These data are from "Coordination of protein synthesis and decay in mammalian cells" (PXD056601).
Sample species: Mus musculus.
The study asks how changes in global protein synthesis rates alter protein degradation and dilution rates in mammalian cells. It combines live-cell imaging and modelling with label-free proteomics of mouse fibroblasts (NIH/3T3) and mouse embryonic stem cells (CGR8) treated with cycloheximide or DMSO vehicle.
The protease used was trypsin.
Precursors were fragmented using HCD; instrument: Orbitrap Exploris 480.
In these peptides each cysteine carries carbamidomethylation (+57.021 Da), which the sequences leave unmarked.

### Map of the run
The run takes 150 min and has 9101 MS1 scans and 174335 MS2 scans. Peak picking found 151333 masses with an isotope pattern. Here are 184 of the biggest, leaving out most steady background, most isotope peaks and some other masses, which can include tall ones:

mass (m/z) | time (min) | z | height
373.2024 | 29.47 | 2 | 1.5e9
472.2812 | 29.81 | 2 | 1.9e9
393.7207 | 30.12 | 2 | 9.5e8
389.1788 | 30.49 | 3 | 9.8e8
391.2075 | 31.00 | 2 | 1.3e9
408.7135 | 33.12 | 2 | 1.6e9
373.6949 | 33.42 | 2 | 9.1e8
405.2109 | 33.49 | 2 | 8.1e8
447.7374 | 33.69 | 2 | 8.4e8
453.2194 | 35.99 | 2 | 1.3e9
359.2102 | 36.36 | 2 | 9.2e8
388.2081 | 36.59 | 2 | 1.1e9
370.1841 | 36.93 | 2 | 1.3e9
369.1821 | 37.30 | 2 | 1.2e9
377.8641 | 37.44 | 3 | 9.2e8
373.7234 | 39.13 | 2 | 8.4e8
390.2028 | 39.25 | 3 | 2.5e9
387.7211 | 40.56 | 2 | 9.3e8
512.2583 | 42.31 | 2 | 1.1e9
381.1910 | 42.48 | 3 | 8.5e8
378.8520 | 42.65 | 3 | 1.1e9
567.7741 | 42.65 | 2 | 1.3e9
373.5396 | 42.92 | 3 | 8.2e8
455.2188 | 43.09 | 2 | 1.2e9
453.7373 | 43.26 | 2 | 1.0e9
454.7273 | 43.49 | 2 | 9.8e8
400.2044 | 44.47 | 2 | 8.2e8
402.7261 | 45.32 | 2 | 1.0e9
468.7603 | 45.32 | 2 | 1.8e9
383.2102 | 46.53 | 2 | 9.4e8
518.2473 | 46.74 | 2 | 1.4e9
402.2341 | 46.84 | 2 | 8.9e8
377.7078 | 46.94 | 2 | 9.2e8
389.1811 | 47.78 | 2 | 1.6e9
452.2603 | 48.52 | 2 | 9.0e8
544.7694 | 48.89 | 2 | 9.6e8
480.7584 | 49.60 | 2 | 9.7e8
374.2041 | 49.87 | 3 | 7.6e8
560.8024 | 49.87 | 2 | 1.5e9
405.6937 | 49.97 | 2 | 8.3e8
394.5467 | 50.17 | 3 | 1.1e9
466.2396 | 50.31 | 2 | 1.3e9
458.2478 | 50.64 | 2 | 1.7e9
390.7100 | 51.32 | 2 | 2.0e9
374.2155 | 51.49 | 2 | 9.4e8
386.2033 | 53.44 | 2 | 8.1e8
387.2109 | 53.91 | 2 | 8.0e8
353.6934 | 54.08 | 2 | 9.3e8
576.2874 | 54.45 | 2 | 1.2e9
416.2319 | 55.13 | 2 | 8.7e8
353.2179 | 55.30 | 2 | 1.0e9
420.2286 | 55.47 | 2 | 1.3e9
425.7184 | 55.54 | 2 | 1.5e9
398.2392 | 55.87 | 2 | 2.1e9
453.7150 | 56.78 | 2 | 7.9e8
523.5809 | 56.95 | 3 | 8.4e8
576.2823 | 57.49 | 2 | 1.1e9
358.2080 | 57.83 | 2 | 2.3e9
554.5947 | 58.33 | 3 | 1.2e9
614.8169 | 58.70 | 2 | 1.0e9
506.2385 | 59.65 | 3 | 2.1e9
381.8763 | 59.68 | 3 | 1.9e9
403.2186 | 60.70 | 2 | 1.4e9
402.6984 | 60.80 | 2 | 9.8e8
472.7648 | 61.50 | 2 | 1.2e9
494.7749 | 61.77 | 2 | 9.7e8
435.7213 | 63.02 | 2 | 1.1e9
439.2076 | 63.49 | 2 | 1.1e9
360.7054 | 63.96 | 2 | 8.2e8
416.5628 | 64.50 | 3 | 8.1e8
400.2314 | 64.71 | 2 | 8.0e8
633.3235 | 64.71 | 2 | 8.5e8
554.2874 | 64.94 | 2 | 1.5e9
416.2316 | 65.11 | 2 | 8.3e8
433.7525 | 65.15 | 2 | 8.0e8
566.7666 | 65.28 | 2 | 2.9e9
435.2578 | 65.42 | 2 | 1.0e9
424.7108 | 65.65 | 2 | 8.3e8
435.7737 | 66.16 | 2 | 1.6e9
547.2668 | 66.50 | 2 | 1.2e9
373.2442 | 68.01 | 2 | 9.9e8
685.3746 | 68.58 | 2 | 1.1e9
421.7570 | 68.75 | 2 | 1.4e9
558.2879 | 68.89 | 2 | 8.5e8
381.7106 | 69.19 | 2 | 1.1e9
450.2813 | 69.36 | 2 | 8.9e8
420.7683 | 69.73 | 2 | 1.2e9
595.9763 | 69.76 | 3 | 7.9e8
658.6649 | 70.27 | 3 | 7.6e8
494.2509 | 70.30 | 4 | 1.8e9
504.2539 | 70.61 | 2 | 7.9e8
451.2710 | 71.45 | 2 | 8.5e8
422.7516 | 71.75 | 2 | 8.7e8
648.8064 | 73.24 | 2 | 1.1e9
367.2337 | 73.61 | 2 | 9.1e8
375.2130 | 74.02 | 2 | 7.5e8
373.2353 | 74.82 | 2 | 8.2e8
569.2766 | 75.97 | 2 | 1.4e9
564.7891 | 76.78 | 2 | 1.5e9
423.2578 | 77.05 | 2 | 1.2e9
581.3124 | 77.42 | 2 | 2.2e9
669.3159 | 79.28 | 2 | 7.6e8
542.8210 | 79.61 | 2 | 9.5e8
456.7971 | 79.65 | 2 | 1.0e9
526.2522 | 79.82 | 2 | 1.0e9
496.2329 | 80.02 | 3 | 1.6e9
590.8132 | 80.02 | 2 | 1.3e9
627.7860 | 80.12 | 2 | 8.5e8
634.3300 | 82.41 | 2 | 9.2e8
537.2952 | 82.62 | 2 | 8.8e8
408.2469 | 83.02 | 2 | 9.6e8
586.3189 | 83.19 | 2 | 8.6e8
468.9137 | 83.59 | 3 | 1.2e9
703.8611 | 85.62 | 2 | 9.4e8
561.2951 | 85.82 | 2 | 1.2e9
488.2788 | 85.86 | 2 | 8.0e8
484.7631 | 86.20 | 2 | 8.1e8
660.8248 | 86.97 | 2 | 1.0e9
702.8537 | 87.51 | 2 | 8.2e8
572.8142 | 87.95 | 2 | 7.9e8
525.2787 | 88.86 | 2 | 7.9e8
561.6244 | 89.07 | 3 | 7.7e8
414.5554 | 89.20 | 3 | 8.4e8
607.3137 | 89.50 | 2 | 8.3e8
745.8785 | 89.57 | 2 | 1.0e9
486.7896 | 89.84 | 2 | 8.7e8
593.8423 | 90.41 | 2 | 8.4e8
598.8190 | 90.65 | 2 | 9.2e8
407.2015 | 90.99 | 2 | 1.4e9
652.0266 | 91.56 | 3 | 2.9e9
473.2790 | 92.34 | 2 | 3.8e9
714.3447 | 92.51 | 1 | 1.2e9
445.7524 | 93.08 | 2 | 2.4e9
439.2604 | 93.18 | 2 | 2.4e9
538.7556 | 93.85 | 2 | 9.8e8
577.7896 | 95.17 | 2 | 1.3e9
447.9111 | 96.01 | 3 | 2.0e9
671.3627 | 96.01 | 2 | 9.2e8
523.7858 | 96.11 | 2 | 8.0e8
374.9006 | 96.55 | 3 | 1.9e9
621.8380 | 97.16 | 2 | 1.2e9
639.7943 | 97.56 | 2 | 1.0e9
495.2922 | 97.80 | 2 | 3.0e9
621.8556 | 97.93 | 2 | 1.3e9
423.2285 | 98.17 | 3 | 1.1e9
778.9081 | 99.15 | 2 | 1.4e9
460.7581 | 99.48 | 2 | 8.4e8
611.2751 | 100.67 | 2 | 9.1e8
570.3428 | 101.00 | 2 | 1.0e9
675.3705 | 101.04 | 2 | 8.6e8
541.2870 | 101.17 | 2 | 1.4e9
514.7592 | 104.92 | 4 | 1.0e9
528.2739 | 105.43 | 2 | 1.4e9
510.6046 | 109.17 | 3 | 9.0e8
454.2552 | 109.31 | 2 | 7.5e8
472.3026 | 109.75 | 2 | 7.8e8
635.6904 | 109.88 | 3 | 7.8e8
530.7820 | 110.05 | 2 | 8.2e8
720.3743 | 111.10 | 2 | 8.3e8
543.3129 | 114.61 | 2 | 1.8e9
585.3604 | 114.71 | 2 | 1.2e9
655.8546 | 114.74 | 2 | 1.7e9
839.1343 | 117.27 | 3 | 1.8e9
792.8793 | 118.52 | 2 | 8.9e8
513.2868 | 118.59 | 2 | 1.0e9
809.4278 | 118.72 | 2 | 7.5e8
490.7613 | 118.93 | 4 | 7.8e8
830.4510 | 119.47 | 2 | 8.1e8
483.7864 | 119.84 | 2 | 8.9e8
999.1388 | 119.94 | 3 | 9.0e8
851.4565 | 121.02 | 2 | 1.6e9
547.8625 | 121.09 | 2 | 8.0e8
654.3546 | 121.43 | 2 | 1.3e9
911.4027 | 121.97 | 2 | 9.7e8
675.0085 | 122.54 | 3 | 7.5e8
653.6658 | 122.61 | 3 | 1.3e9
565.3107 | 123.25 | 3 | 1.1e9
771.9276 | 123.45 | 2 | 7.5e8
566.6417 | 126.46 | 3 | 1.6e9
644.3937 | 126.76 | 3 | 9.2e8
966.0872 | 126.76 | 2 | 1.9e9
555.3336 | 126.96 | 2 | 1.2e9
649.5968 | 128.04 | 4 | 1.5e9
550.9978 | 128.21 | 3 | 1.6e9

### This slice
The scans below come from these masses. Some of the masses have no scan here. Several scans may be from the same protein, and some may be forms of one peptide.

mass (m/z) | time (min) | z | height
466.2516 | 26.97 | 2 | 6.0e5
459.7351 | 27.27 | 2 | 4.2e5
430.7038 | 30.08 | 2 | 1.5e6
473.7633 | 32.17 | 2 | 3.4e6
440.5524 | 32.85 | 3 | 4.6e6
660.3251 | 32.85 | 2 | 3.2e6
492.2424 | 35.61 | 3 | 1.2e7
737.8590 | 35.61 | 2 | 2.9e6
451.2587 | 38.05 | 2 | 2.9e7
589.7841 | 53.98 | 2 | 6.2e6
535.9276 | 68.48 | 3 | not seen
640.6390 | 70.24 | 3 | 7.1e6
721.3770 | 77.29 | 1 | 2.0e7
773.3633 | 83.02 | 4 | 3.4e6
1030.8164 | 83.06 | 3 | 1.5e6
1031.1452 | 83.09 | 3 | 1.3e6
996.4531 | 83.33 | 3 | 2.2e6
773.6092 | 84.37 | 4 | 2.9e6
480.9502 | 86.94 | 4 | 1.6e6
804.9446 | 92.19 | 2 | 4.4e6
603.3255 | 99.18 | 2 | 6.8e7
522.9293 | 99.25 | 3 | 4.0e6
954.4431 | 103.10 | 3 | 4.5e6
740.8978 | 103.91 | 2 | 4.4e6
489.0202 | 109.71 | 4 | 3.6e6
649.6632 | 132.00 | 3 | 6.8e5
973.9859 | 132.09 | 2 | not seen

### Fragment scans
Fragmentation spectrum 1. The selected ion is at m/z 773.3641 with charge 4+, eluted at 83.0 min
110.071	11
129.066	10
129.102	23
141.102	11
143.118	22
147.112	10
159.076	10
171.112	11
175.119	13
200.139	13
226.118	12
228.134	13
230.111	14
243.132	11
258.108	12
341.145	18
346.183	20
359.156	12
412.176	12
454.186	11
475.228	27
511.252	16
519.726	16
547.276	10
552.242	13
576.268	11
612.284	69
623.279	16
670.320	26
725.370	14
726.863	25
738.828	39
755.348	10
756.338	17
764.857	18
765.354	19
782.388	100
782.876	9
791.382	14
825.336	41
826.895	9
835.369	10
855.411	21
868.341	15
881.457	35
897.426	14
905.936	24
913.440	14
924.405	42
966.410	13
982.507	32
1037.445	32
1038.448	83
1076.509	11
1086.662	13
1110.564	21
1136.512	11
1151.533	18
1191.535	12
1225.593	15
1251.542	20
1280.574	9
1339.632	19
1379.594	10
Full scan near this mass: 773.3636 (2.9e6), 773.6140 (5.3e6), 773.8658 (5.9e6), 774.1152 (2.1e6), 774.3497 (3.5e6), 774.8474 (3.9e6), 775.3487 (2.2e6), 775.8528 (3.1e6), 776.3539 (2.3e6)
Candidate: AVDEHASDVNLETGAELNDQTVGIHENGR (confidence 99%)
Source protein: STE20-like serine/threonine-protein kinase (Slk, O54988)
Assignments: imm H at 110.071, int GA at 129.066, a2 at 143.118, int AS at 159.076, b2 at 171.112, y1 at 175.119, int NL-CO at 200.139, int NL at 228.134, int QT at 230.111, int LE at 243.132, int GAE at 258.108, y3 at 346.183, int ETGA at 359.156, y4 at 475.228, b10²⁺ at 519.726, y10-NH3²⁺ at 547.276, b5 at 552.242, b11²⁺ at 576.268, y5 at 612.284, b6 at 623.279, y12²⁺ at 670.320, y6 at 725.370, y13²⁺ at 726.863, b15²⁺ at 755.348, y7 at 782.388, y14-NH3²⁺ at 782.876, y14²⁺ at 791.382, b8 at 825.336, y15²⁺ at 826.895, y16²⁺ at 855.411, y8 at 881.457, y17-NH3²⁺ at 897.426, y17²⁺ at 905.936, b9 at 924.405, y9 at 982.507, b10 at 1038.448, y10 at 1110.564, b11 at 1151.533, y11 at 1225.593, b12 at 1280.574, y12 at 1339.632
Looks chimeric with: APQDVAMEDLEDKS (2+), giving b5 at 511.252, y7 at 835.369, y8 at 966.410, y9 at 1037.445, y10 at 1136.512, y11 at 1251.542, y12 at 1379.594

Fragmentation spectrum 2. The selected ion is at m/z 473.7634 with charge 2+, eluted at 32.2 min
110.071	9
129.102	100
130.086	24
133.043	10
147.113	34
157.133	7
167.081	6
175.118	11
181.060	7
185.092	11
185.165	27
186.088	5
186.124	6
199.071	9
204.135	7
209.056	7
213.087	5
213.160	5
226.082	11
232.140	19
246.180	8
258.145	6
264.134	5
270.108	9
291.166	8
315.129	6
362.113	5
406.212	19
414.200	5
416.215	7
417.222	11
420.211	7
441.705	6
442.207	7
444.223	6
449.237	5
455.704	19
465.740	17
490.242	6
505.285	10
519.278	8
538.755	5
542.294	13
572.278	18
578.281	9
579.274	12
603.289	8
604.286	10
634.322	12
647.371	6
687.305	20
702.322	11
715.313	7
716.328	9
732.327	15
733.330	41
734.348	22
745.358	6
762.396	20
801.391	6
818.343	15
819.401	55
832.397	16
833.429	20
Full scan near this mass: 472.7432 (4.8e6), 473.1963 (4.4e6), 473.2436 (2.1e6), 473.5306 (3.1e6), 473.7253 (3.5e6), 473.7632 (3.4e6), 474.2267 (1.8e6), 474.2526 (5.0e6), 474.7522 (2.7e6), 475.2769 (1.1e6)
Candidate: IADKVESGK (confidence 99%)
Source protein: Phosphatidylinositol-3,5-bisphosphate 3-phosphatase MTMR2 (Mtmr2, Q9Z2D1)
Assignments: y1-H2O at 129.102, y1-NH3 at 130.086, y1 at 147.113, a2 at 157.133, y2-H2O at 186.124, y2 at 204.135, y3 at 291.166, y8²⁺ at 417.222, y4 at 420.211, y5 at 519.278, y6 at 647.371, y7 at 762.396, y8 at 833.429

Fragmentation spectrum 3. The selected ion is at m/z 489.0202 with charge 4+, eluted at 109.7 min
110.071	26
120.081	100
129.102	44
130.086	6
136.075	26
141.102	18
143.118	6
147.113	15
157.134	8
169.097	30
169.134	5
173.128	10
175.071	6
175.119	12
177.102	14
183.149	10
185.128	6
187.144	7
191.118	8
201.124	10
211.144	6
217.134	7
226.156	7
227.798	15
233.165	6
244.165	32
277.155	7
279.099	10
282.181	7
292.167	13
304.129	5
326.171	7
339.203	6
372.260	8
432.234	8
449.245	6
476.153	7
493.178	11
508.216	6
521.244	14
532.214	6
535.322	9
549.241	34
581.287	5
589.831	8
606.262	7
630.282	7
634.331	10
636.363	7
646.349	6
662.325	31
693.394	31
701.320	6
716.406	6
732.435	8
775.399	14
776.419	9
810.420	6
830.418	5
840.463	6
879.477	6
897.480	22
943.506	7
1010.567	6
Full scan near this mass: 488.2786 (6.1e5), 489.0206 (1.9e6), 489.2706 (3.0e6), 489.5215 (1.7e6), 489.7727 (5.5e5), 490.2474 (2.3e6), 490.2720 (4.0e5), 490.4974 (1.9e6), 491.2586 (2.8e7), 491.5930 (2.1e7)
Candidate: VLM[+31.9898]KSPSPALHPPQKYK (confidence 35%); alternatively other (confidence 65%)
Source protein: 3'-5' RNA helicase YTHDC2 (Ythdc2, B2RR83), if the peptide is right
Assignments: imm H at 110.071, y1-H2O at 129.102, y1-NH3 at 130.086, imm Y at 136.075, y1 at 147.113, y7²⁺ at 449.245, y10²⁺ at 589.831, y5-NH3 at 646.349, b7 at 775.399, y7 at 897.480, b9 at 943.506, y8 at 1010.567

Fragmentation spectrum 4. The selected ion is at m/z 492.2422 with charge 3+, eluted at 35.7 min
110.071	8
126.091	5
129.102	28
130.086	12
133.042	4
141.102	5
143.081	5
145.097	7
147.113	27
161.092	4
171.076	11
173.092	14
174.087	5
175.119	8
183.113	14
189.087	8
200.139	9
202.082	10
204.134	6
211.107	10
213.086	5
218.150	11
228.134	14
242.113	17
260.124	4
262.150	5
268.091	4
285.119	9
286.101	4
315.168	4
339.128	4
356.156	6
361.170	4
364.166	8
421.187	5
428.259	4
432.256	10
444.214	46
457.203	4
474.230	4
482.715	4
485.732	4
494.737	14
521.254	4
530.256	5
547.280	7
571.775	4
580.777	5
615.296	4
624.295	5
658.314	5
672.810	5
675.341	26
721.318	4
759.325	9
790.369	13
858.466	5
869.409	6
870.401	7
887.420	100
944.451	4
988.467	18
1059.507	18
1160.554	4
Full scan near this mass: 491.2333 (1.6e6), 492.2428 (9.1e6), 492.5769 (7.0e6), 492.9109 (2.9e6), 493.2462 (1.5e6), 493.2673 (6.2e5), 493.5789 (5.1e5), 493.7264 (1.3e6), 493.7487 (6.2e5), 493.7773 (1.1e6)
Candidate: INSTATPDQDREK (confidence 99%)
Source protein: STE20-like serine/threonine-protein kinase (Slk, O54988)
Assignments: y1-H2O at 129.102, y1-NH3 at 130.086, int TA-CO at 145.097, y1 at 147.113, int ST-CO at 161.092, int ST-H2O at 171.076, int TA at 173.092, int NS-CO at 174.087, int ST at 189.087, a2 at 200.139, int NS at 202.082, b2-NH3 at 211.107, int PD at 213.086, b2 at 228.134, int STA-H2O at 242.113, int STA at 260.124, b3 at 315.168, int STAT at 361.170, y3 at 432.256, y7²⁺ at 444.214, y8-H2O²⁺ at 485.732, y8²⁺ at 494.737, y9-H2O²⁺ at 521.254, y9²⁺ at 530.256, y4 at 547.280, y10-H2O²⁺ at 571.775, y10²⁺ at 580.777, y11-H2O²⁺ at 615.296, y11²⁺ at 624.295, y5-NH3 at 658.314, y12-NH3²⁺ at 672.810, y5 at 675.341, y6 at 790.369, y7-H2O at 869.409, y7-NH3 at 870.401, y7 at 887.420, y8 at 988.467, y9 at 1059.507, y10 at 1160.554

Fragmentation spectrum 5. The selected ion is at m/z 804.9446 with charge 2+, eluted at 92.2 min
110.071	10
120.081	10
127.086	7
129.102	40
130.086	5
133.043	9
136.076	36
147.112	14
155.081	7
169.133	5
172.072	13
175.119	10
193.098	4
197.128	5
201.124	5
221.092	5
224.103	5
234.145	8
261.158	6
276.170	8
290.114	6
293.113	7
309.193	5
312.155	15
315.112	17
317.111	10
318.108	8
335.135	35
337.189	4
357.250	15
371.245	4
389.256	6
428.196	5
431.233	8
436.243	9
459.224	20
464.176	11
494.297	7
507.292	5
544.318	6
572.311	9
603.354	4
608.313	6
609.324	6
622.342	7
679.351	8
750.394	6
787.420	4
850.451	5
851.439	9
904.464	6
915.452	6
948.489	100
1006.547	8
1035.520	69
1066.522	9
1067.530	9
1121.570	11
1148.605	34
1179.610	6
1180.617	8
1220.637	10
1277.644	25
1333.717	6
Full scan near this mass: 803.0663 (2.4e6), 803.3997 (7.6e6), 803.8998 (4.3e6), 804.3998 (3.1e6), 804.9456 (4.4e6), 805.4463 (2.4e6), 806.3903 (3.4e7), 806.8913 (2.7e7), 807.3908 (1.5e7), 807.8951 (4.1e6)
Candidate: KFIVDGVEVSVTTSK (confidence 90%)
Source protein: STE20-like serine/threonine-protein kinase (Slk, O54988)
Assignments: imm F at 120.081, y1-H2O at 129.102, y1-NH3 at 130.086, y1 at 147.112, y2 at 234.145, b2 at 276.170, b3-H2O at 371.245, b3 at 389.256, y4 at 436.243, b5 at 603.354, y6 at 622.342, y8 at 850.451, y10 at 1006.547, y11 at 1121.570, y12 at 1220.637, y13 at 1333.717

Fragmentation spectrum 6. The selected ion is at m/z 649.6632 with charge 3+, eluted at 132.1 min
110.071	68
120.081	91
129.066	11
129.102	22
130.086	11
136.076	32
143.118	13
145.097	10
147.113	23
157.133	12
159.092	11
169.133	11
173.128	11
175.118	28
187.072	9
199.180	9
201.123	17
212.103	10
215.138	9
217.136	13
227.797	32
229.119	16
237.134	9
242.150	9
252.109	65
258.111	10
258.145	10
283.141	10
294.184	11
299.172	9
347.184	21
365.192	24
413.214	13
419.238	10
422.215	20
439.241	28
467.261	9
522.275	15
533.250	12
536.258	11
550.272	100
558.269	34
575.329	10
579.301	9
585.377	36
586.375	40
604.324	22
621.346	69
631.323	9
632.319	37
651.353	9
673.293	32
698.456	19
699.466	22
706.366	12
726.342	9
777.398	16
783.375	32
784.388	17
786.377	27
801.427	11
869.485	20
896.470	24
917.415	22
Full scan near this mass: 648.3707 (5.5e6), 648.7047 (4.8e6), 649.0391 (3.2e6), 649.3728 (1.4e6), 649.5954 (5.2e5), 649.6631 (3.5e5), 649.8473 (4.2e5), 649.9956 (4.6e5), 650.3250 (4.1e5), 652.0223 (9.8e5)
Candidate: TAQLTSLAMLMLDGYYR (confidence 90%)
Source protein: Phosphatidylinositol-3,5-bisphosphate 3-phosphatase MTMR2 (Mtmr2, Q9Z2D1)
Assignments: imm Y at 136.076, a2 at 145.097, y1 at 175.118, b3-H2O at 283.141, y4 at 558.269, y5 at 673.293, y6 at 786.377, y7 at 917.415

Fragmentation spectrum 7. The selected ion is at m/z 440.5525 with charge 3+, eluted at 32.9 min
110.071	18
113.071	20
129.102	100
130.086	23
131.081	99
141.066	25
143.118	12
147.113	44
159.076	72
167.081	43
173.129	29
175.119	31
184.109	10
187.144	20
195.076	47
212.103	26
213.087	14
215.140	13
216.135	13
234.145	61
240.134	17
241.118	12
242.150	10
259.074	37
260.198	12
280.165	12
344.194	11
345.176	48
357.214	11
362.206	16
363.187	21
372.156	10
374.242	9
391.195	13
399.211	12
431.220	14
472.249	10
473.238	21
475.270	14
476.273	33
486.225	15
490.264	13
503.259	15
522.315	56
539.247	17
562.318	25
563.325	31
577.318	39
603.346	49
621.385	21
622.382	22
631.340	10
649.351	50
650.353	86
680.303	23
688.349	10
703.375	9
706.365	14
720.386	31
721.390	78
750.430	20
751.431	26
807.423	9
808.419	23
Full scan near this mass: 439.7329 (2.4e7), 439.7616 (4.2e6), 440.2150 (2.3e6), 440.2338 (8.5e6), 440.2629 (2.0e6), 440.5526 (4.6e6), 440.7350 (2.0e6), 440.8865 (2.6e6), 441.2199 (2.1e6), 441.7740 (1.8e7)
Candidate: NKENQETLESK (confidence 99%)
Source protein: STE20-like serine/threonine-protein kinase (Slk, O54988)
Assignments: b2-H2O²⁺ at 113.071, y1-H2O at 129.102, y1-NH3 at 130.086, y1 at 147.113, y2-H2O at 216.135, y2 at 234.145, a3 at 344.194, y3-H2O at 345.176, y3 at 363.187, y4 at 476.273, b4 at 486.225, y9²⁺ at 539.247, y5 at 577.318, y6-H2O at 688.349, y6 at 706.365
Looks chimeric with: KEVPIHR (2+), giving y1 at 175.119, b3 at 357.214, y4 at 522.315, y5 at 621.385, y6 at 750.430

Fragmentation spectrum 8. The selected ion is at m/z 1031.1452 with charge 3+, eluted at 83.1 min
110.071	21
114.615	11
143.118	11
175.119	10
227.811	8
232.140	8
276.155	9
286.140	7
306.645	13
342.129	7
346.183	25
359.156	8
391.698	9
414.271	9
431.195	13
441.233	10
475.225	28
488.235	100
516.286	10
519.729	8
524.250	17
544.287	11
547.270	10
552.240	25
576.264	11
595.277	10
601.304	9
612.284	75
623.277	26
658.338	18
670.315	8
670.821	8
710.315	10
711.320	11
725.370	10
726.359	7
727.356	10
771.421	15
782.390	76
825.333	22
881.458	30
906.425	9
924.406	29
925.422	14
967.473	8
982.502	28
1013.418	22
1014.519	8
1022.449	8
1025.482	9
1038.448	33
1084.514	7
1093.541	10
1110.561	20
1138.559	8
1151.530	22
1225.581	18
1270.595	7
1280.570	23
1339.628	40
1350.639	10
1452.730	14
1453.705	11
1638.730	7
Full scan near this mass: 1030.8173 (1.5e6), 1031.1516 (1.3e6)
Against scan 1, this peptide measures about 0.99 Da heavier. Recurring here: that scan's y4, y5, y6, y7, y8, y9, y10 and y11. Shifted by that mass, divided by the ion's charge: scan 1's y13²⁺ to 727.356, y17²⁺ to 906.425.
Candidate: AVDEHASDVNLETGAELN[+0.9840]DQTVGIHENGR (confidence 60%); alternatively other (confidence 40%)
Source protein: STE20-like serine/threonine-protein kinase (Slk, O54988), if the peptide is right
Assignments: imm H at 110.071, a2 at 143.118, y1 at 175.119, y2 at 232.140, b3 at 286.140, y5²⁺ at 306.645, y3 at 346.183, int ETGA at 359.156, y7²⁺ at 391.698, y8²⁺ at 441.233, y4 at 475.225, b10²⁺ at 519.729, a5 at 524.250, y10-NH3²⁺ at 547.270, b5 at 552.240, b11²⁺ at 576.264, y5 at 612.284, b6 at 623.277, b7 at 710.315, y6 at 725.370, y13²⁺ at 727.356, y7 at 782.390, b8 at 825.333, y8 at 881.458, y17²⁺ at 906.425, b9 at 924.406, y9 at 982.502, b10 at 1038.448, y20²⁺ at 1084.514, y10-NH3 at 1093.541, y10 at 1110.561, b11 at 1151.530, y11 at 1225.581, y24²⁺ at 1270.595, b12 at 1280.570, y13 at 1453.705, b16 at 1638.730

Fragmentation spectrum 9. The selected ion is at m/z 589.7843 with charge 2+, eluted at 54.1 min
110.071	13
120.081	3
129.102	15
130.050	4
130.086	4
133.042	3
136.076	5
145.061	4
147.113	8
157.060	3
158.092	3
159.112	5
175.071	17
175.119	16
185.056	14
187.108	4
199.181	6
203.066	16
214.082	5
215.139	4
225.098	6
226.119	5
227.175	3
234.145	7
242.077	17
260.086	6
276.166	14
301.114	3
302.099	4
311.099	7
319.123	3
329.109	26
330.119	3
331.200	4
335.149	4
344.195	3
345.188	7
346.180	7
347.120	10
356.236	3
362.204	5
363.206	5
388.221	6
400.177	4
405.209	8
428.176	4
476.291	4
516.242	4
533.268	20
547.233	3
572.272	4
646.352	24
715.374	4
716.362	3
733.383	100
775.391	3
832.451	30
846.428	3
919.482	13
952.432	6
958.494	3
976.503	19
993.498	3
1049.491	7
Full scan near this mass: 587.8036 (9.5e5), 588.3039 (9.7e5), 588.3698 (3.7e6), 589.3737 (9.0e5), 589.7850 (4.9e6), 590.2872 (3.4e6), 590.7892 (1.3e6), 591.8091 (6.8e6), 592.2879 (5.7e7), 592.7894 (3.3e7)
Candidate: DSGSVSLQETR (confidence 99%)
Source protein: STE20-like serine/threonine-protein kinase (Slk, O54988)
Assignments: int SG at 145.061, y1-NH3 at 158.092, int SV-CO at 159.112, a2 at 175.071, y1 at 175.119, b2-H2O at 185.056, int SV at 187.108, b2 at 203.066, b3-H2O at 242.077, b3 at 260.086, y2 at 276.166, a4 at 319.123, b4-H2O at 329.109, b4 at 347.120, y3 at 405.209, b5-H2O at 428.176, y4-NH3 at 516.242, y4 at 533.268, y5 at 646.352, y6-H2O at 715.374, y6-NH3 at 716.362, y6 at 733.383, y7 at 832.451, y8 at 919.482, y9-H2O at 958.494, y9 at 976.503

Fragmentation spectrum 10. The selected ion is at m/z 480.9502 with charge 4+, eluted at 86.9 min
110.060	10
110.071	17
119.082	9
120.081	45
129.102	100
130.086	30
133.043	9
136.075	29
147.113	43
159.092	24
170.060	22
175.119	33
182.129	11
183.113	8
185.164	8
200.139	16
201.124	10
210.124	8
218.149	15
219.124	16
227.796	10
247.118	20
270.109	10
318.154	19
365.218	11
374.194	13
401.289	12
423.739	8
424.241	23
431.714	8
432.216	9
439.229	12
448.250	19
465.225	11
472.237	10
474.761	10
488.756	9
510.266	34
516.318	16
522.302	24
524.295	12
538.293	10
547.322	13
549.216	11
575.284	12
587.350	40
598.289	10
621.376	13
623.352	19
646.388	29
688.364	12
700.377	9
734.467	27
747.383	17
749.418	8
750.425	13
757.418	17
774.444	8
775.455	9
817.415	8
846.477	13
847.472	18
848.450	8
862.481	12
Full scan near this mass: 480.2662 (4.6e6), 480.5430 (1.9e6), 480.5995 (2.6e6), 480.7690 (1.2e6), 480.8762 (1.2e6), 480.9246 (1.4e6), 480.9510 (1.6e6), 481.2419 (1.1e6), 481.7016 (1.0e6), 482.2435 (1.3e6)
Candidate: no confident match

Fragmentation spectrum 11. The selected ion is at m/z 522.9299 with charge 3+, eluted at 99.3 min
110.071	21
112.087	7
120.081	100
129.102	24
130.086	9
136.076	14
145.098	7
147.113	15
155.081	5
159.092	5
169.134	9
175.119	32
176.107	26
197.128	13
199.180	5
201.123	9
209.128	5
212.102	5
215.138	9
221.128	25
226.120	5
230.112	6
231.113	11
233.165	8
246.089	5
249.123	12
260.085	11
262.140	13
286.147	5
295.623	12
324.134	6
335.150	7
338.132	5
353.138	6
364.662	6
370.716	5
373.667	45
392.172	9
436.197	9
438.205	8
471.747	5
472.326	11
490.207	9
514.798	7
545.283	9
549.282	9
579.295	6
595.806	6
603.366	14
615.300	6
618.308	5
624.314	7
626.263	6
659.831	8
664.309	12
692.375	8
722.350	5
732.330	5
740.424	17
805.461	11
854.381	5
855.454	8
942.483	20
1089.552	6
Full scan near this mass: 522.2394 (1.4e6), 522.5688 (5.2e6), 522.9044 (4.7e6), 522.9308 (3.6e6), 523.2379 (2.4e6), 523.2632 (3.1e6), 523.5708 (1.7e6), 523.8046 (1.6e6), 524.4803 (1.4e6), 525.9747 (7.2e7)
Candidate: FTAGTFSDHMALLR (confidence 99%)
Source protein: 3'-5' RNA helicase YTHDC2 (Ythdc2, B2RR83)
Assignments: imm H at 110.071, imm R-NH3 at 112.087, imm F at 120.081, y1 at 175.119, int TAG-H2O at 212.102, a2 at 221.128, int TAG at 230.112, b2-H2O at 231.113, b2 at 249.123, y6²⁺ at 370.716, y8²⁺ at 471.747, y4 at 472.326, y9²⁺ at 545.283, y10²⁺ at 595.806, y5 at 603.366, y11²⁺ at 624.314, y12²⁺ at 659.831, y6 at 740.424, y7 at 855.454, y8 at 942.483, y9 at 1089.552

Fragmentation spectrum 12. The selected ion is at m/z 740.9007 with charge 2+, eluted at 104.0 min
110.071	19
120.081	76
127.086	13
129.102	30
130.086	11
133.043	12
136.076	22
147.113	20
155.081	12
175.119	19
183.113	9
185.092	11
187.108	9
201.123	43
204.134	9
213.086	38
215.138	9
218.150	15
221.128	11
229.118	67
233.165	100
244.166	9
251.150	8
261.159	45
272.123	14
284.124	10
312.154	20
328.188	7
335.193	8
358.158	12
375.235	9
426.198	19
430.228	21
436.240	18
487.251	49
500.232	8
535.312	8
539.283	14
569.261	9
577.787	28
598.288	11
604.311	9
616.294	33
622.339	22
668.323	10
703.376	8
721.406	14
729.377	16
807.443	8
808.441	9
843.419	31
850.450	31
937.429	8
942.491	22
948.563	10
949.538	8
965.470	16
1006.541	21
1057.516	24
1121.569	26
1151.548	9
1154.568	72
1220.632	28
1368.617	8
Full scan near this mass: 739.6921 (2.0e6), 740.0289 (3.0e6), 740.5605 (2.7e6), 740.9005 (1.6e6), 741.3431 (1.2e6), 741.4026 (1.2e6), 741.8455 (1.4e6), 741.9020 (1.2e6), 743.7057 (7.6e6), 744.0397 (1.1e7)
Compared with scan 5, the neutral mass is about 128.09 Da lighter. Recurring here: that scan's y1, y4, y6, y8, y10, y11 and y12.
Candidate: FIVDGVEVSVTTSK (confidence 99%)
Source protein: STE20-like serine/threonine-protein kinase (Slk, O54988)
Assignments: imm F at 120.081, y1-H2O at 129.102, y1-NH3 at 130.086, y1 at 147.113, a2 at 233.165, b2 at 261.159, int VDG at 272.123, int IVD at 328.188, y3 at 335.193, y4 at 436.240, y5 at 535.312, y6 at 622.339, y7 at 721.406, y8 at 850.450, y10 at 1006.541, y11 at 1121.569, y12 at 1220.632

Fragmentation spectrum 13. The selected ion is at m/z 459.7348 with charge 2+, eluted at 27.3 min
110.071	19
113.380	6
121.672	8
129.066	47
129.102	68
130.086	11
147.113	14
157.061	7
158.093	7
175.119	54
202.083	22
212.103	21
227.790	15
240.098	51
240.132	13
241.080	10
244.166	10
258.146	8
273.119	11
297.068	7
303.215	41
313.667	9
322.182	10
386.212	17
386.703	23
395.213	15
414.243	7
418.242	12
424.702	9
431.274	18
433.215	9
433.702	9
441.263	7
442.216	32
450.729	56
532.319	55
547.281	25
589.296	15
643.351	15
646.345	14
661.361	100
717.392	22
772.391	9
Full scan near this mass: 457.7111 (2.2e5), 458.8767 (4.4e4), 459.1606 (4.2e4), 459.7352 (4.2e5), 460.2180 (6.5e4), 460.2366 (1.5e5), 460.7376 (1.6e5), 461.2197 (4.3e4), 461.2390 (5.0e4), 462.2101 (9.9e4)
Candidate: SNAVEDRK (confidence 99%)
Source protein: CUGBP Elav-like family member 2 (Celf2, Q9Z0H4)
Assignments: y1-H2O at 129.102, y1-NH3 at 130.086, y1 at 147.113, b2 at 202.083, b3 at 273.119, y2 at 303.215, y3 at 418.242, prec-H2O²⁺ at 450.729, y4 at 547.281, y6 at 717.392

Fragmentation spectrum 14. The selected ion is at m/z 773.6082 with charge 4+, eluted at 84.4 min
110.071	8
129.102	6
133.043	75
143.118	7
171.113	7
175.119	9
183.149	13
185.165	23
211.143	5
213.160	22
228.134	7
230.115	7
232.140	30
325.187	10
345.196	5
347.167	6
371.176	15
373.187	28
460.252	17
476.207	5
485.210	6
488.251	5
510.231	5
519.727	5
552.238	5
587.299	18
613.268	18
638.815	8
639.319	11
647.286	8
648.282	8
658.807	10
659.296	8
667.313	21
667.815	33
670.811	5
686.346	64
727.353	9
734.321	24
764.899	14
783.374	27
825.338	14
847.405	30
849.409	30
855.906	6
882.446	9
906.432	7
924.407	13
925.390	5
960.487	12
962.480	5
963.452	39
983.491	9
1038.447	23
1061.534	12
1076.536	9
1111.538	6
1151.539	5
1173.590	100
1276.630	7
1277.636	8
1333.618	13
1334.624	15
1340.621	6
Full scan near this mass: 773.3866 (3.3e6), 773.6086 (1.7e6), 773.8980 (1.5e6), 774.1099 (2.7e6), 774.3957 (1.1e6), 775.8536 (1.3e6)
Relative to scan 1, this peptide measures about 0.98 Da heavier. Shared peaks include that scan's b2, b5, b8, b9, b10, b10²⁺, b11 and y1. Moved by the same mass: that scan's y3 to 347.167, y4 to 476.207, y5 to 613.268, y7 to 783.374, y8 to 882.446.
Candidate: AVDEHASDVNLETGAELNDQTVGIHEN[+0.9840]GR (confidence 99%)
Source protein: STE20-like serine/threonine-protein kinase (Slk, O54988)
Assignments: imm H at 110.071, a2 at 143.118, b2 at 171.113, y1 at 175.119, int TGA at 230.115, y2 at 232.140, y3 at 347.167, y4 at 476.207, b10²⁺ at 519.727, b5 at 552.238, y5 at 613.268, y12²⁺ at 670.811, y13²⁺ at 727.353, y7 at 783.374, b8 at 825.338, y24³⁺ at 847.405, y16²⁺ at 855.906, y8 at 882.446, y17²⁺ at 906.432, b9 at 924.407, y9 at 983.491, b10 at 1038.447, y10 at 1111.538, b11 at 1151.539, y12 at 1340.621

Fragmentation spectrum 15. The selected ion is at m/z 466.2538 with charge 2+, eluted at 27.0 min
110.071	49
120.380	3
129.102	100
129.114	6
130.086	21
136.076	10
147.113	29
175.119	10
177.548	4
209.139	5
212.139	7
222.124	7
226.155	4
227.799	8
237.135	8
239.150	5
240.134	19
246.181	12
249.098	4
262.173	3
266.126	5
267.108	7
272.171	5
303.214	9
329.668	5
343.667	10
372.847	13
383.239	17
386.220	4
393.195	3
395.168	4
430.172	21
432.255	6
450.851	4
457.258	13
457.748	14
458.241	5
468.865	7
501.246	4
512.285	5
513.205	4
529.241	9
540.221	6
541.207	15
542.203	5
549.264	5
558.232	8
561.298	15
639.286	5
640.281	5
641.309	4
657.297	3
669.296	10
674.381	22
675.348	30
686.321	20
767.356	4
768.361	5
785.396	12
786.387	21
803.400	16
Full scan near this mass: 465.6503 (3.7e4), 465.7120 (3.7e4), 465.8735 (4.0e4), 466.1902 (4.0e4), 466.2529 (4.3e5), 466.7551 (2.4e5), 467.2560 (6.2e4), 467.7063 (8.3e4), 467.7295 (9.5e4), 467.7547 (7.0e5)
Candidate: KQYEHVK (confidence 99%)
Source protein: STE20-like serine/threonine-protein kinase (Slk, O54988)
Assignments: imm H at 110.071, y1-H2O at 129.102, y1-NH3 at 130.086, imm Y at 136.076, y1 at 147.113, int HV-CO at 209.139, int HV at 237.135, b2-H2O at 239.150, b2-NH3 at 240.134, y2 at 246.181, int EH-H2O at 249.098, int EH at 267.108, y5-NH3²⁺ at 329.668, b5²⁺ at 343.667, y3 at 383.239, b6²⁺ at 393.195, int YEH at 430.172, prec-NH3²⁺ at 457.748, y4 at 512.285, int YEHV at 529.241, b4 at 549.264, int QYEH at 558.232, b5-NH3 at 669.296, y5 at 675.348, b5 at 686.321, b6-NH3 at 768.361, b6 at 785.396, y6-NH3 at 786.387, y6 at 803.400

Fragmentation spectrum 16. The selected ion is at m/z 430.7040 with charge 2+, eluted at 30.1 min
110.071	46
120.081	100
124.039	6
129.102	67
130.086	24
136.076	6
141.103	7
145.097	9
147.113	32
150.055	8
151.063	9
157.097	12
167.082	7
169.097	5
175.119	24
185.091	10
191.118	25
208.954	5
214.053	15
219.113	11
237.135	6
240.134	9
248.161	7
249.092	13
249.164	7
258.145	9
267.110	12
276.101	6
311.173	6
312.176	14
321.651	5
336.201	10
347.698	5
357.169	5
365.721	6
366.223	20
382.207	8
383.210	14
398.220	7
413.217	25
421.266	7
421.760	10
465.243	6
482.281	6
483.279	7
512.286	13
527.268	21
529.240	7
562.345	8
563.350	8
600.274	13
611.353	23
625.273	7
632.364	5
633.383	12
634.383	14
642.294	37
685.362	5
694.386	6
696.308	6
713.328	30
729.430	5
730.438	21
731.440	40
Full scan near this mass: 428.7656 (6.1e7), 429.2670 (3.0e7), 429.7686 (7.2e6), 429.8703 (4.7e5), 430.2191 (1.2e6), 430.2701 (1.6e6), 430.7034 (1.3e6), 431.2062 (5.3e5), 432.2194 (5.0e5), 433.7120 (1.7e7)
Candidate: FADNTHR (confidence 99%)
Source protein: 3'-5' RNA helicase YTHDC2 (Ythdc2, B2RR83)
Assignments: imm H at 110.071, imm F at 120.081, y1 at 175.119, a2 at 191.118, b2 at 219.113, y2 at 312.176, y5²⁺ at 321.651, y6²⁺ at 357.169, y4 at 527.268, y5-NH3 at 625.273, y5 at 642.294, y6-NH3 at 696.308, y6 at 713.328

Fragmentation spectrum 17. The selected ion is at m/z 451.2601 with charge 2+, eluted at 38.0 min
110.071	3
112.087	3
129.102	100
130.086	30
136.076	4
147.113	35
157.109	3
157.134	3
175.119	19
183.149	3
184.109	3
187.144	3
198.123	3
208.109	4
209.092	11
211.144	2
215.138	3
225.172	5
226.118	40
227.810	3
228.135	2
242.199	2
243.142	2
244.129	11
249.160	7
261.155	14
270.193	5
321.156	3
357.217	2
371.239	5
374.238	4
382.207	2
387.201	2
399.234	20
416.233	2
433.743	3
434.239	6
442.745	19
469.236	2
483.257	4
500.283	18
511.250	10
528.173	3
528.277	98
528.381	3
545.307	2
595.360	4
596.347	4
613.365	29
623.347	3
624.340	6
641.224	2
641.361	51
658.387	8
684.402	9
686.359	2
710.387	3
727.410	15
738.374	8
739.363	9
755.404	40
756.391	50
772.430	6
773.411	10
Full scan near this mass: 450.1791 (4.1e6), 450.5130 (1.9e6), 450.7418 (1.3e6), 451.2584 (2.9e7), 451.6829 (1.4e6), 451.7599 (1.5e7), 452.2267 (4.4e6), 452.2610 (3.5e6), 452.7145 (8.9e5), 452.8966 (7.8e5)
Candidate: RIEELNK (confidence 85%); alternatively other (confidence 15%)
Assignments: imm R-NH3 at 112.087, y1-H2O at 129.102, y1-NH3 at 130.086, y1 at 147.113, int LN at 228.135, a2 at 242.199, y4-H2O²⁺ at 243.142, y2-NH3 at 244.129, y2 at 261.155, b2 at 270.193, a3 at 371.239, y3 at 374.238, b3-NH3 at 382.207, b3 at 399.234, prec-NH3²⁺ at 442.745, a4 at 500.283, b4-NH3 at 511.250, b4 at 528.277, a5 at 613.365, b5-H2O at 623.347, b5-NH3 at 624.340, b5 at 641.361, a6 at 727.410, b6-NH3 at 738.374, b6 at 755.404

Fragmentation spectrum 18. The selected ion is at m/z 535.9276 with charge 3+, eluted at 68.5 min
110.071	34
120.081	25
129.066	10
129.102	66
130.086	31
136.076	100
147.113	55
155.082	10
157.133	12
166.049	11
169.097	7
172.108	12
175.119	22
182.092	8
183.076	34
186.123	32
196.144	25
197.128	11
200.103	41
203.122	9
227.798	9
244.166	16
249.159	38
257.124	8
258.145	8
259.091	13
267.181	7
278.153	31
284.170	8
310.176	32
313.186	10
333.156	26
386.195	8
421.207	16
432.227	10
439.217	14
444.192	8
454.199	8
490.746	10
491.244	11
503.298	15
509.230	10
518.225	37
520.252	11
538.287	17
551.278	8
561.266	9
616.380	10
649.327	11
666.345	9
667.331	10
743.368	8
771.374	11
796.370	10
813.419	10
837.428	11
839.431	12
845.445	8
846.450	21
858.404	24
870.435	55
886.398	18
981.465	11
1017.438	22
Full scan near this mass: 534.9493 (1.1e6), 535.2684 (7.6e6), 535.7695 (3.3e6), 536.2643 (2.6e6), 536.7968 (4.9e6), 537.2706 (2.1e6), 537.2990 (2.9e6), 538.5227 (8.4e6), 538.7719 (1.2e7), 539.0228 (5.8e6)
Candidate: YLQAIMDSNAQSHK (confidence 90%)
Source protein: Phosphatidylinositol-3,5-bisphosphate 3-phosphatase MTMR2 (Mtmr2, Q9Z2D1)
Assignments: imm H at 110.071, y1-H2O at 129.102, y1-NH3 at 130.086, imm Y at 136.076, y1 at 147.113, a2 at 249.159, y2 at 284.170, int LQA at 313.186, y7²⁺ at 386.195, y9²⁺ at 509.230, y7 at 771.374, y8 at 886.398, y9 at 1017.438

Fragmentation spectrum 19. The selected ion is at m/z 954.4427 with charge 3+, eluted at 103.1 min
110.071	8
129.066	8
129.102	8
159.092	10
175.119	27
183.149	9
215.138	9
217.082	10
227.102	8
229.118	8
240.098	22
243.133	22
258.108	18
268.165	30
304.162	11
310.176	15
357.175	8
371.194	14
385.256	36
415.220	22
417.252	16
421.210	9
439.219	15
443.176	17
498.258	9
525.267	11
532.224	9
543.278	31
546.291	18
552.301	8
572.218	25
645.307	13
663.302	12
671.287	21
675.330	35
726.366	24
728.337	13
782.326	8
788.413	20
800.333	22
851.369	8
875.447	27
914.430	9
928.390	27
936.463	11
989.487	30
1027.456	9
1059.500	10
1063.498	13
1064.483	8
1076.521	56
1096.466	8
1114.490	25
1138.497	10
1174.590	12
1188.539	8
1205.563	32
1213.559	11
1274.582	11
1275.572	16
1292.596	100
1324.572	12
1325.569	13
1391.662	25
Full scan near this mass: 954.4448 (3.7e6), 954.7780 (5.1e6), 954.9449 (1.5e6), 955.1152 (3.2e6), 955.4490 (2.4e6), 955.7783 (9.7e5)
Candidate: ATLEQPETDEVEQVSESNSIEELER (confidence 99%)
Source protein: STE20-like serine/threonine-protein kinase (Slk, O54988)
Assignments: y1 at 175.119, int TL at 215.138, int TD at 217.082, int PE at 227.102, int EV at 229.118, int EQ-H2O at 240.098, int LE at 243.133, int EQ at 258.108, b3-H2O at 268.165, y2 at 304.162, int VEQ at 357.175, int LEQ at 371.194, b4 at 415.220, int PETD at 443.176, b5-H2O at 525.267, b5 at 543.278, y4 at 546.291, int PETDE at 572.218, int PETDEV at 671.287, y5 at 675.330, y6 at 788.413, y7 at 875.447, y8 at 989.487, y9-NH3 at 1059.500, y9 at 1076.521, b10 at 1114.490, y10-NH3 at 1188.539, y10 at 1205.563, b11 at 1213.559, y11-H2O at 1274.582, y11-NH3 at 1275.572, y11 at 1292.596, b12-NH3 at 1325.569, y12 at 1391.662

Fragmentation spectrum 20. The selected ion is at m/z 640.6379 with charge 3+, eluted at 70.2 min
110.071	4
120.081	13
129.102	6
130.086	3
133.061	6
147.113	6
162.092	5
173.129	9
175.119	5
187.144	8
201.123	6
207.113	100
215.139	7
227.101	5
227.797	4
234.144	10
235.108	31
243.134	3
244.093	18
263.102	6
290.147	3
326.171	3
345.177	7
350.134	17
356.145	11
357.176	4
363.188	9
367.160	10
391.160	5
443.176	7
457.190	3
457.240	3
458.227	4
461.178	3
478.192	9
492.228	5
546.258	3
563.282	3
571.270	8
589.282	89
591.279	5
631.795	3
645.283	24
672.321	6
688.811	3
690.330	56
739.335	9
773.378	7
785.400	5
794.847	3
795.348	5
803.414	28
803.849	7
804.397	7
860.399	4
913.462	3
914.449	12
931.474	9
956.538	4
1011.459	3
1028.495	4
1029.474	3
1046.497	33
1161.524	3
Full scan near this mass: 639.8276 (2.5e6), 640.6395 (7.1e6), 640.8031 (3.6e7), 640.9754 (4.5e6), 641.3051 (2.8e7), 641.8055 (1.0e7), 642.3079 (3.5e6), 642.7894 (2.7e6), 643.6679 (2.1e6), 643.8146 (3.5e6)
Candidate: VTLETNTDCLKPEEDR (confidence 99%)
Source protein: STE20-like serine/threonine-protein kinase (Slk, O54988)
Assignments: a2 at 173.129, y1 at 175.119, b2 at 201.123, y2 at 290.147, y10²⁺ at 631.795, y5 at 645.283, y11²⁺ at 688.811, y12²⁺ at 739.335, y6 at 773.378, y13-H2O²⁺ at 794.847, y13-NH3²⁺ at 795.348, y13²⁺ at 803.849, y14²⁺ at 860.399, y8-H2O at 1028.495, y8-NH3 at 1029.474, y8 at 1046.497, y9 at 1161.524
Looks chimeric with: SFDQLTPEESK (2+), giving y1 at 147.113, y2 at 234.144, b2 at 235.108, b3 at 350.134, y3 at 363.188, b4 at 478.192, y4 at 492.228, y5 at 589.282, b5 at 591.279, y6 at 690.330, y7 at 803.414, y8 at 931.474

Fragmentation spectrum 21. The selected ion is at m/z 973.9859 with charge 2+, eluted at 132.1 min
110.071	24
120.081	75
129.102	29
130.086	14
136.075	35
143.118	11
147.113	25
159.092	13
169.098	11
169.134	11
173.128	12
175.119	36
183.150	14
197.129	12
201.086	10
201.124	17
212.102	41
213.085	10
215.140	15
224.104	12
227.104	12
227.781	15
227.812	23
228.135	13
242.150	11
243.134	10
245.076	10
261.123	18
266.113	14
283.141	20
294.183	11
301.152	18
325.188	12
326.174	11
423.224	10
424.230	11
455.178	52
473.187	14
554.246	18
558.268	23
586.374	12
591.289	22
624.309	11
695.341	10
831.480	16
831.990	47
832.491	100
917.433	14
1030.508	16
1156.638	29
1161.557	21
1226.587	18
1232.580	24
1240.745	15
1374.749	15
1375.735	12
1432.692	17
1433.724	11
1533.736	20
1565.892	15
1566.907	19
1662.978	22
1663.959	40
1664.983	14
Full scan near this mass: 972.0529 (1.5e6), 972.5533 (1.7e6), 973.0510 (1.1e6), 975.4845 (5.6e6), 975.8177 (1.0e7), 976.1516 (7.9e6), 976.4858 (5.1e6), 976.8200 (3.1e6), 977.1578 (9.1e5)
The same neutral mass as scan 6, in a different charge state and at about the same time. Shared peaks include scan 6's y1, y4 and y7.
Candidate: TAQLTSLAMLMLDGYYR (confidence 99%)
Source protein: Phosphatidylinositol-3,5-bisphosphate 3-phosphatase MTMR2 (Mtmr2, Q9Z2D1)
Assignments: imm Y at 136.075, y1 at 175.119, b3-H2O at 283.141, b3 at 301.152, y4 at 558.268, y7 at 917.433, y8 at 1030.508, y9 at 1161.557, y10 at 1232.580, y12 at 1432.692, y13 at 1533.736

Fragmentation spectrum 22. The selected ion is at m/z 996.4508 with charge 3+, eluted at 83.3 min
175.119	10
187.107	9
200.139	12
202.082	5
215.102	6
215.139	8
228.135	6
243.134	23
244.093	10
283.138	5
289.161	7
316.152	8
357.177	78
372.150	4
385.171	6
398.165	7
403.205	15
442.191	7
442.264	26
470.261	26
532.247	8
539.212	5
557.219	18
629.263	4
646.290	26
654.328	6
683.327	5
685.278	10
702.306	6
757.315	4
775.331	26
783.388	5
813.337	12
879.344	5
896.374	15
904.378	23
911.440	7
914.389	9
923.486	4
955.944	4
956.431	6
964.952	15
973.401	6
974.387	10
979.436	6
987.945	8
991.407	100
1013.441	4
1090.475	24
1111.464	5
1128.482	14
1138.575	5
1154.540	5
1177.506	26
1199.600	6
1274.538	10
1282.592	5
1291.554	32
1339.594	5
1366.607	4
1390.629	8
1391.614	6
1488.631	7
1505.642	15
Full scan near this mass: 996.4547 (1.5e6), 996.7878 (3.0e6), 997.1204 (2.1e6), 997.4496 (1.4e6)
Candidate: LENLPDTQDQQTVDVNSVSEENENNR (confidence 99%)
Source protein: STE20-like serine/threonine-protein kinase (Slk, O54988)
Assignments: y1 at 175.119, int SV at 187.107, int NL-CO at 200.139, int NS at 202.082, int VD at 215.102, a2 at 215.139, int NL at 228.135, b2 at 243.134, int EN at 244.093, y2 at 289.161, int TVD at 316.152, b3 at 357.177, int QDQ at 372.150, y3 at 403.205, int PDTQ at 442.191, a4 at 442.264, b4 at 470.261, y4 at 532.247, int PDTQD at 557.219, y5-NH3 at 629.263, y5 at 646.290, int PDTQDQ at 685.278, y6-H2O at 757.315, y6 at 775.331, b7 at 783.388, y7 at 904.378, b8 at 911.440, y8-H2O at 973.401, y8-NH3 at 974.387, y8 at 991.407, y9 at 1090.475, b10 at 1154.540, y10 at 1177.506, b11 at 1282.592, y11 at 1291.554, b12-NH3 at 1366.607, y12 at 1390.629, y13-NH3 at 1488.631, y13 at 1505.642

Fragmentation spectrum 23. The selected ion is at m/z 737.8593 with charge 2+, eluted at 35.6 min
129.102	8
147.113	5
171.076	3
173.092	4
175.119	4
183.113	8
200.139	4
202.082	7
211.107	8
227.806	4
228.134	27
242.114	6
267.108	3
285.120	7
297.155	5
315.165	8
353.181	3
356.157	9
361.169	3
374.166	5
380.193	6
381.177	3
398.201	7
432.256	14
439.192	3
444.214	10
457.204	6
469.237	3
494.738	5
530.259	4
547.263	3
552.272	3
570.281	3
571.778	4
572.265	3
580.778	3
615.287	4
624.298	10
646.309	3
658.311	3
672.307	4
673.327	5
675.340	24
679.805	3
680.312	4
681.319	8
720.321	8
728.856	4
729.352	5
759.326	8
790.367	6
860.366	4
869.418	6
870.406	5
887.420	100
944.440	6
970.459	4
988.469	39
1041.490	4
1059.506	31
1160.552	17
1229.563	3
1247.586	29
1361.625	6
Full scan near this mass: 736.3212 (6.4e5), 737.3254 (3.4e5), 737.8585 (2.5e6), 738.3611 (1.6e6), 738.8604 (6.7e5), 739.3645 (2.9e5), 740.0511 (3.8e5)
Same neutral mass as scan 4, at another charge and at about the same time. Shared peaks include scan 4's y7²⁺, y8, y8²⁺, y9, y9²⁺, y10, y10²⁺ and y11²⁺.
Candidate: INSTATPDQDREK (confidence 99%)
Source protein: STE20-like serine/threonine-protein kinase (Slk, O54988)
Assignments: y1-H2O at 129.102, y1 at 147.113, int TA at 173.092, a2 at 200.139, int NS at 202.082, b2-NH3 at 211.107, b2 at 228.134, b3-H2O at 297.155, b3 at 315.165, int STAT at 361.169, int NSTA at 374.166, b4-H2O at 398.201, y3 at 432.256, y7²⁺ at 444.214, b5-H2O at 469.237, y8²⁺ at 494.738, y9²⁺ at 530.259, y10-H2O²⁺ at 571.778, y10-NH3²⁺ at 572.265, y10²⁺ at 580.778, y11-H2O²⁺ at 615.287, y11²⁺ at 624.298, y5-NH3 at 658.311, y12-H2O²⁺ at 672.307, y5 at 675.340, y12²⁺ at 681.319, prec-H2O²⁺ at 728.856, prec-NH3²⁺ at 729.352, y6 at 790.367, y7-H2O at 869.418, y7 at 887.420, y8-H2O at 970.459, y8 at 988.469, y9-H2O at 1041.490, y9 at 1059.506, y10 at 1160.552, y11-H2O at 1229.563, y11 at 1247.586, y12 at 1361.625

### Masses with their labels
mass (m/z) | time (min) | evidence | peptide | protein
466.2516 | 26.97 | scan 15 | KQYEHVK | Slk
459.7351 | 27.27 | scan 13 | SNAVEDRK | Celf2
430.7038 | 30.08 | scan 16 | FADNTHR | Ythdc2
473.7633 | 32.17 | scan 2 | IADKVESGK | Mtmr2
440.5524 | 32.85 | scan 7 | NKENQETLESK | Slk
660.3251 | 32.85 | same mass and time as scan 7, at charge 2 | NKENQETLESK | Slk
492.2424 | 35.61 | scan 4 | INSTATPDQDREK | Slk
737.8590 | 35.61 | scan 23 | INSTATPDQDREK | Slk
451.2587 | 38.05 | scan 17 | RIEELNK | -
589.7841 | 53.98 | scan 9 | DSGSVSLQETR | Slk
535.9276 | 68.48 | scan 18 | YLQAIMDSNAQSHK | Mtmr2
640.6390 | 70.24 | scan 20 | VTLETNTDCLKPEEDR | Slk
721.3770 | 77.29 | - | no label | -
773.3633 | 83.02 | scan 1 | AVDEHASDVNLETGAELNDQTVGIHENGR | Slk
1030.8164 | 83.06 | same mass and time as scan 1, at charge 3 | AVDEHASDVNLETGAELNDQTVGIHENGR | Slk
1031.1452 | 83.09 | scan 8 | AVDEHASDVNLETGAELN[+0.9840]DQTVGIHENGR (uncertain) | Slk, if the peptide is right
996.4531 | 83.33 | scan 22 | LENLPDTQDQQTVDVNSVSEENENNR | Slk
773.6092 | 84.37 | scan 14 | AVDEHASDVNLETGAELNDQTVGIHEN[+0.9840]GR | Slk
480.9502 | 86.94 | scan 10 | no label | -
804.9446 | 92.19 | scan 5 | KFIVDGVEVSVTTSK | Slk
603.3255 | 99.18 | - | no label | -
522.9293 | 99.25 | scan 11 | FTAGTFSDHMALLR | Ythdc2
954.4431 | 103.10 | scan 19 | ATLEQPETDEVEQVSESNSIEELER | Slk
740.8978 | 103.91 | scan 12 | FIVDGVEVSVTTSK | Slk
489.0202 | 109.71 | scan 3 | VLM[+31.9898]KSPSPALHPPQKYK (only a guess) | Ythdc2, if the peptide is right
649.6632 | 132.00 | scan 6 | TAQLTSLAMLMLDGYYR | Mtmr2
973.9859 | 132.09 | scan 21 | TAQLTSLAMLMLDGYYR | Mtmr2

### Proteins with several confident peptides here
- Scans 1, 4, 5, 7, 9, 12, 14, 15, 19, 20, 22 and 23: 10 peptides of STE20-like serine/threonine-protein kinase (Slk, O54988). These scans cover residues 19-25, 393-421, 428-480, 629-653, 774-784, 795-809 and 1090-1102 of its 1233 residues. Scan 8 may belong here too.
- Scans 2, 6, 18 and 21: 3 peptides of Phosphatidylinositol-3,5-bisphosphate 3-phosphatase MTMR2 (Mtmr2, Q9Z2D1). These scans cover residues 302-315, 402-410 and 424-440 of its 643 residues.
- Scans 11 and 16: 2 peptides of 3'-5' RNA helicase YTHDC2 (Ythdc2, B2RR83). These scans cover residues 664-670 and 904-917 of its 1445 residues. Scan 3 may belong here too.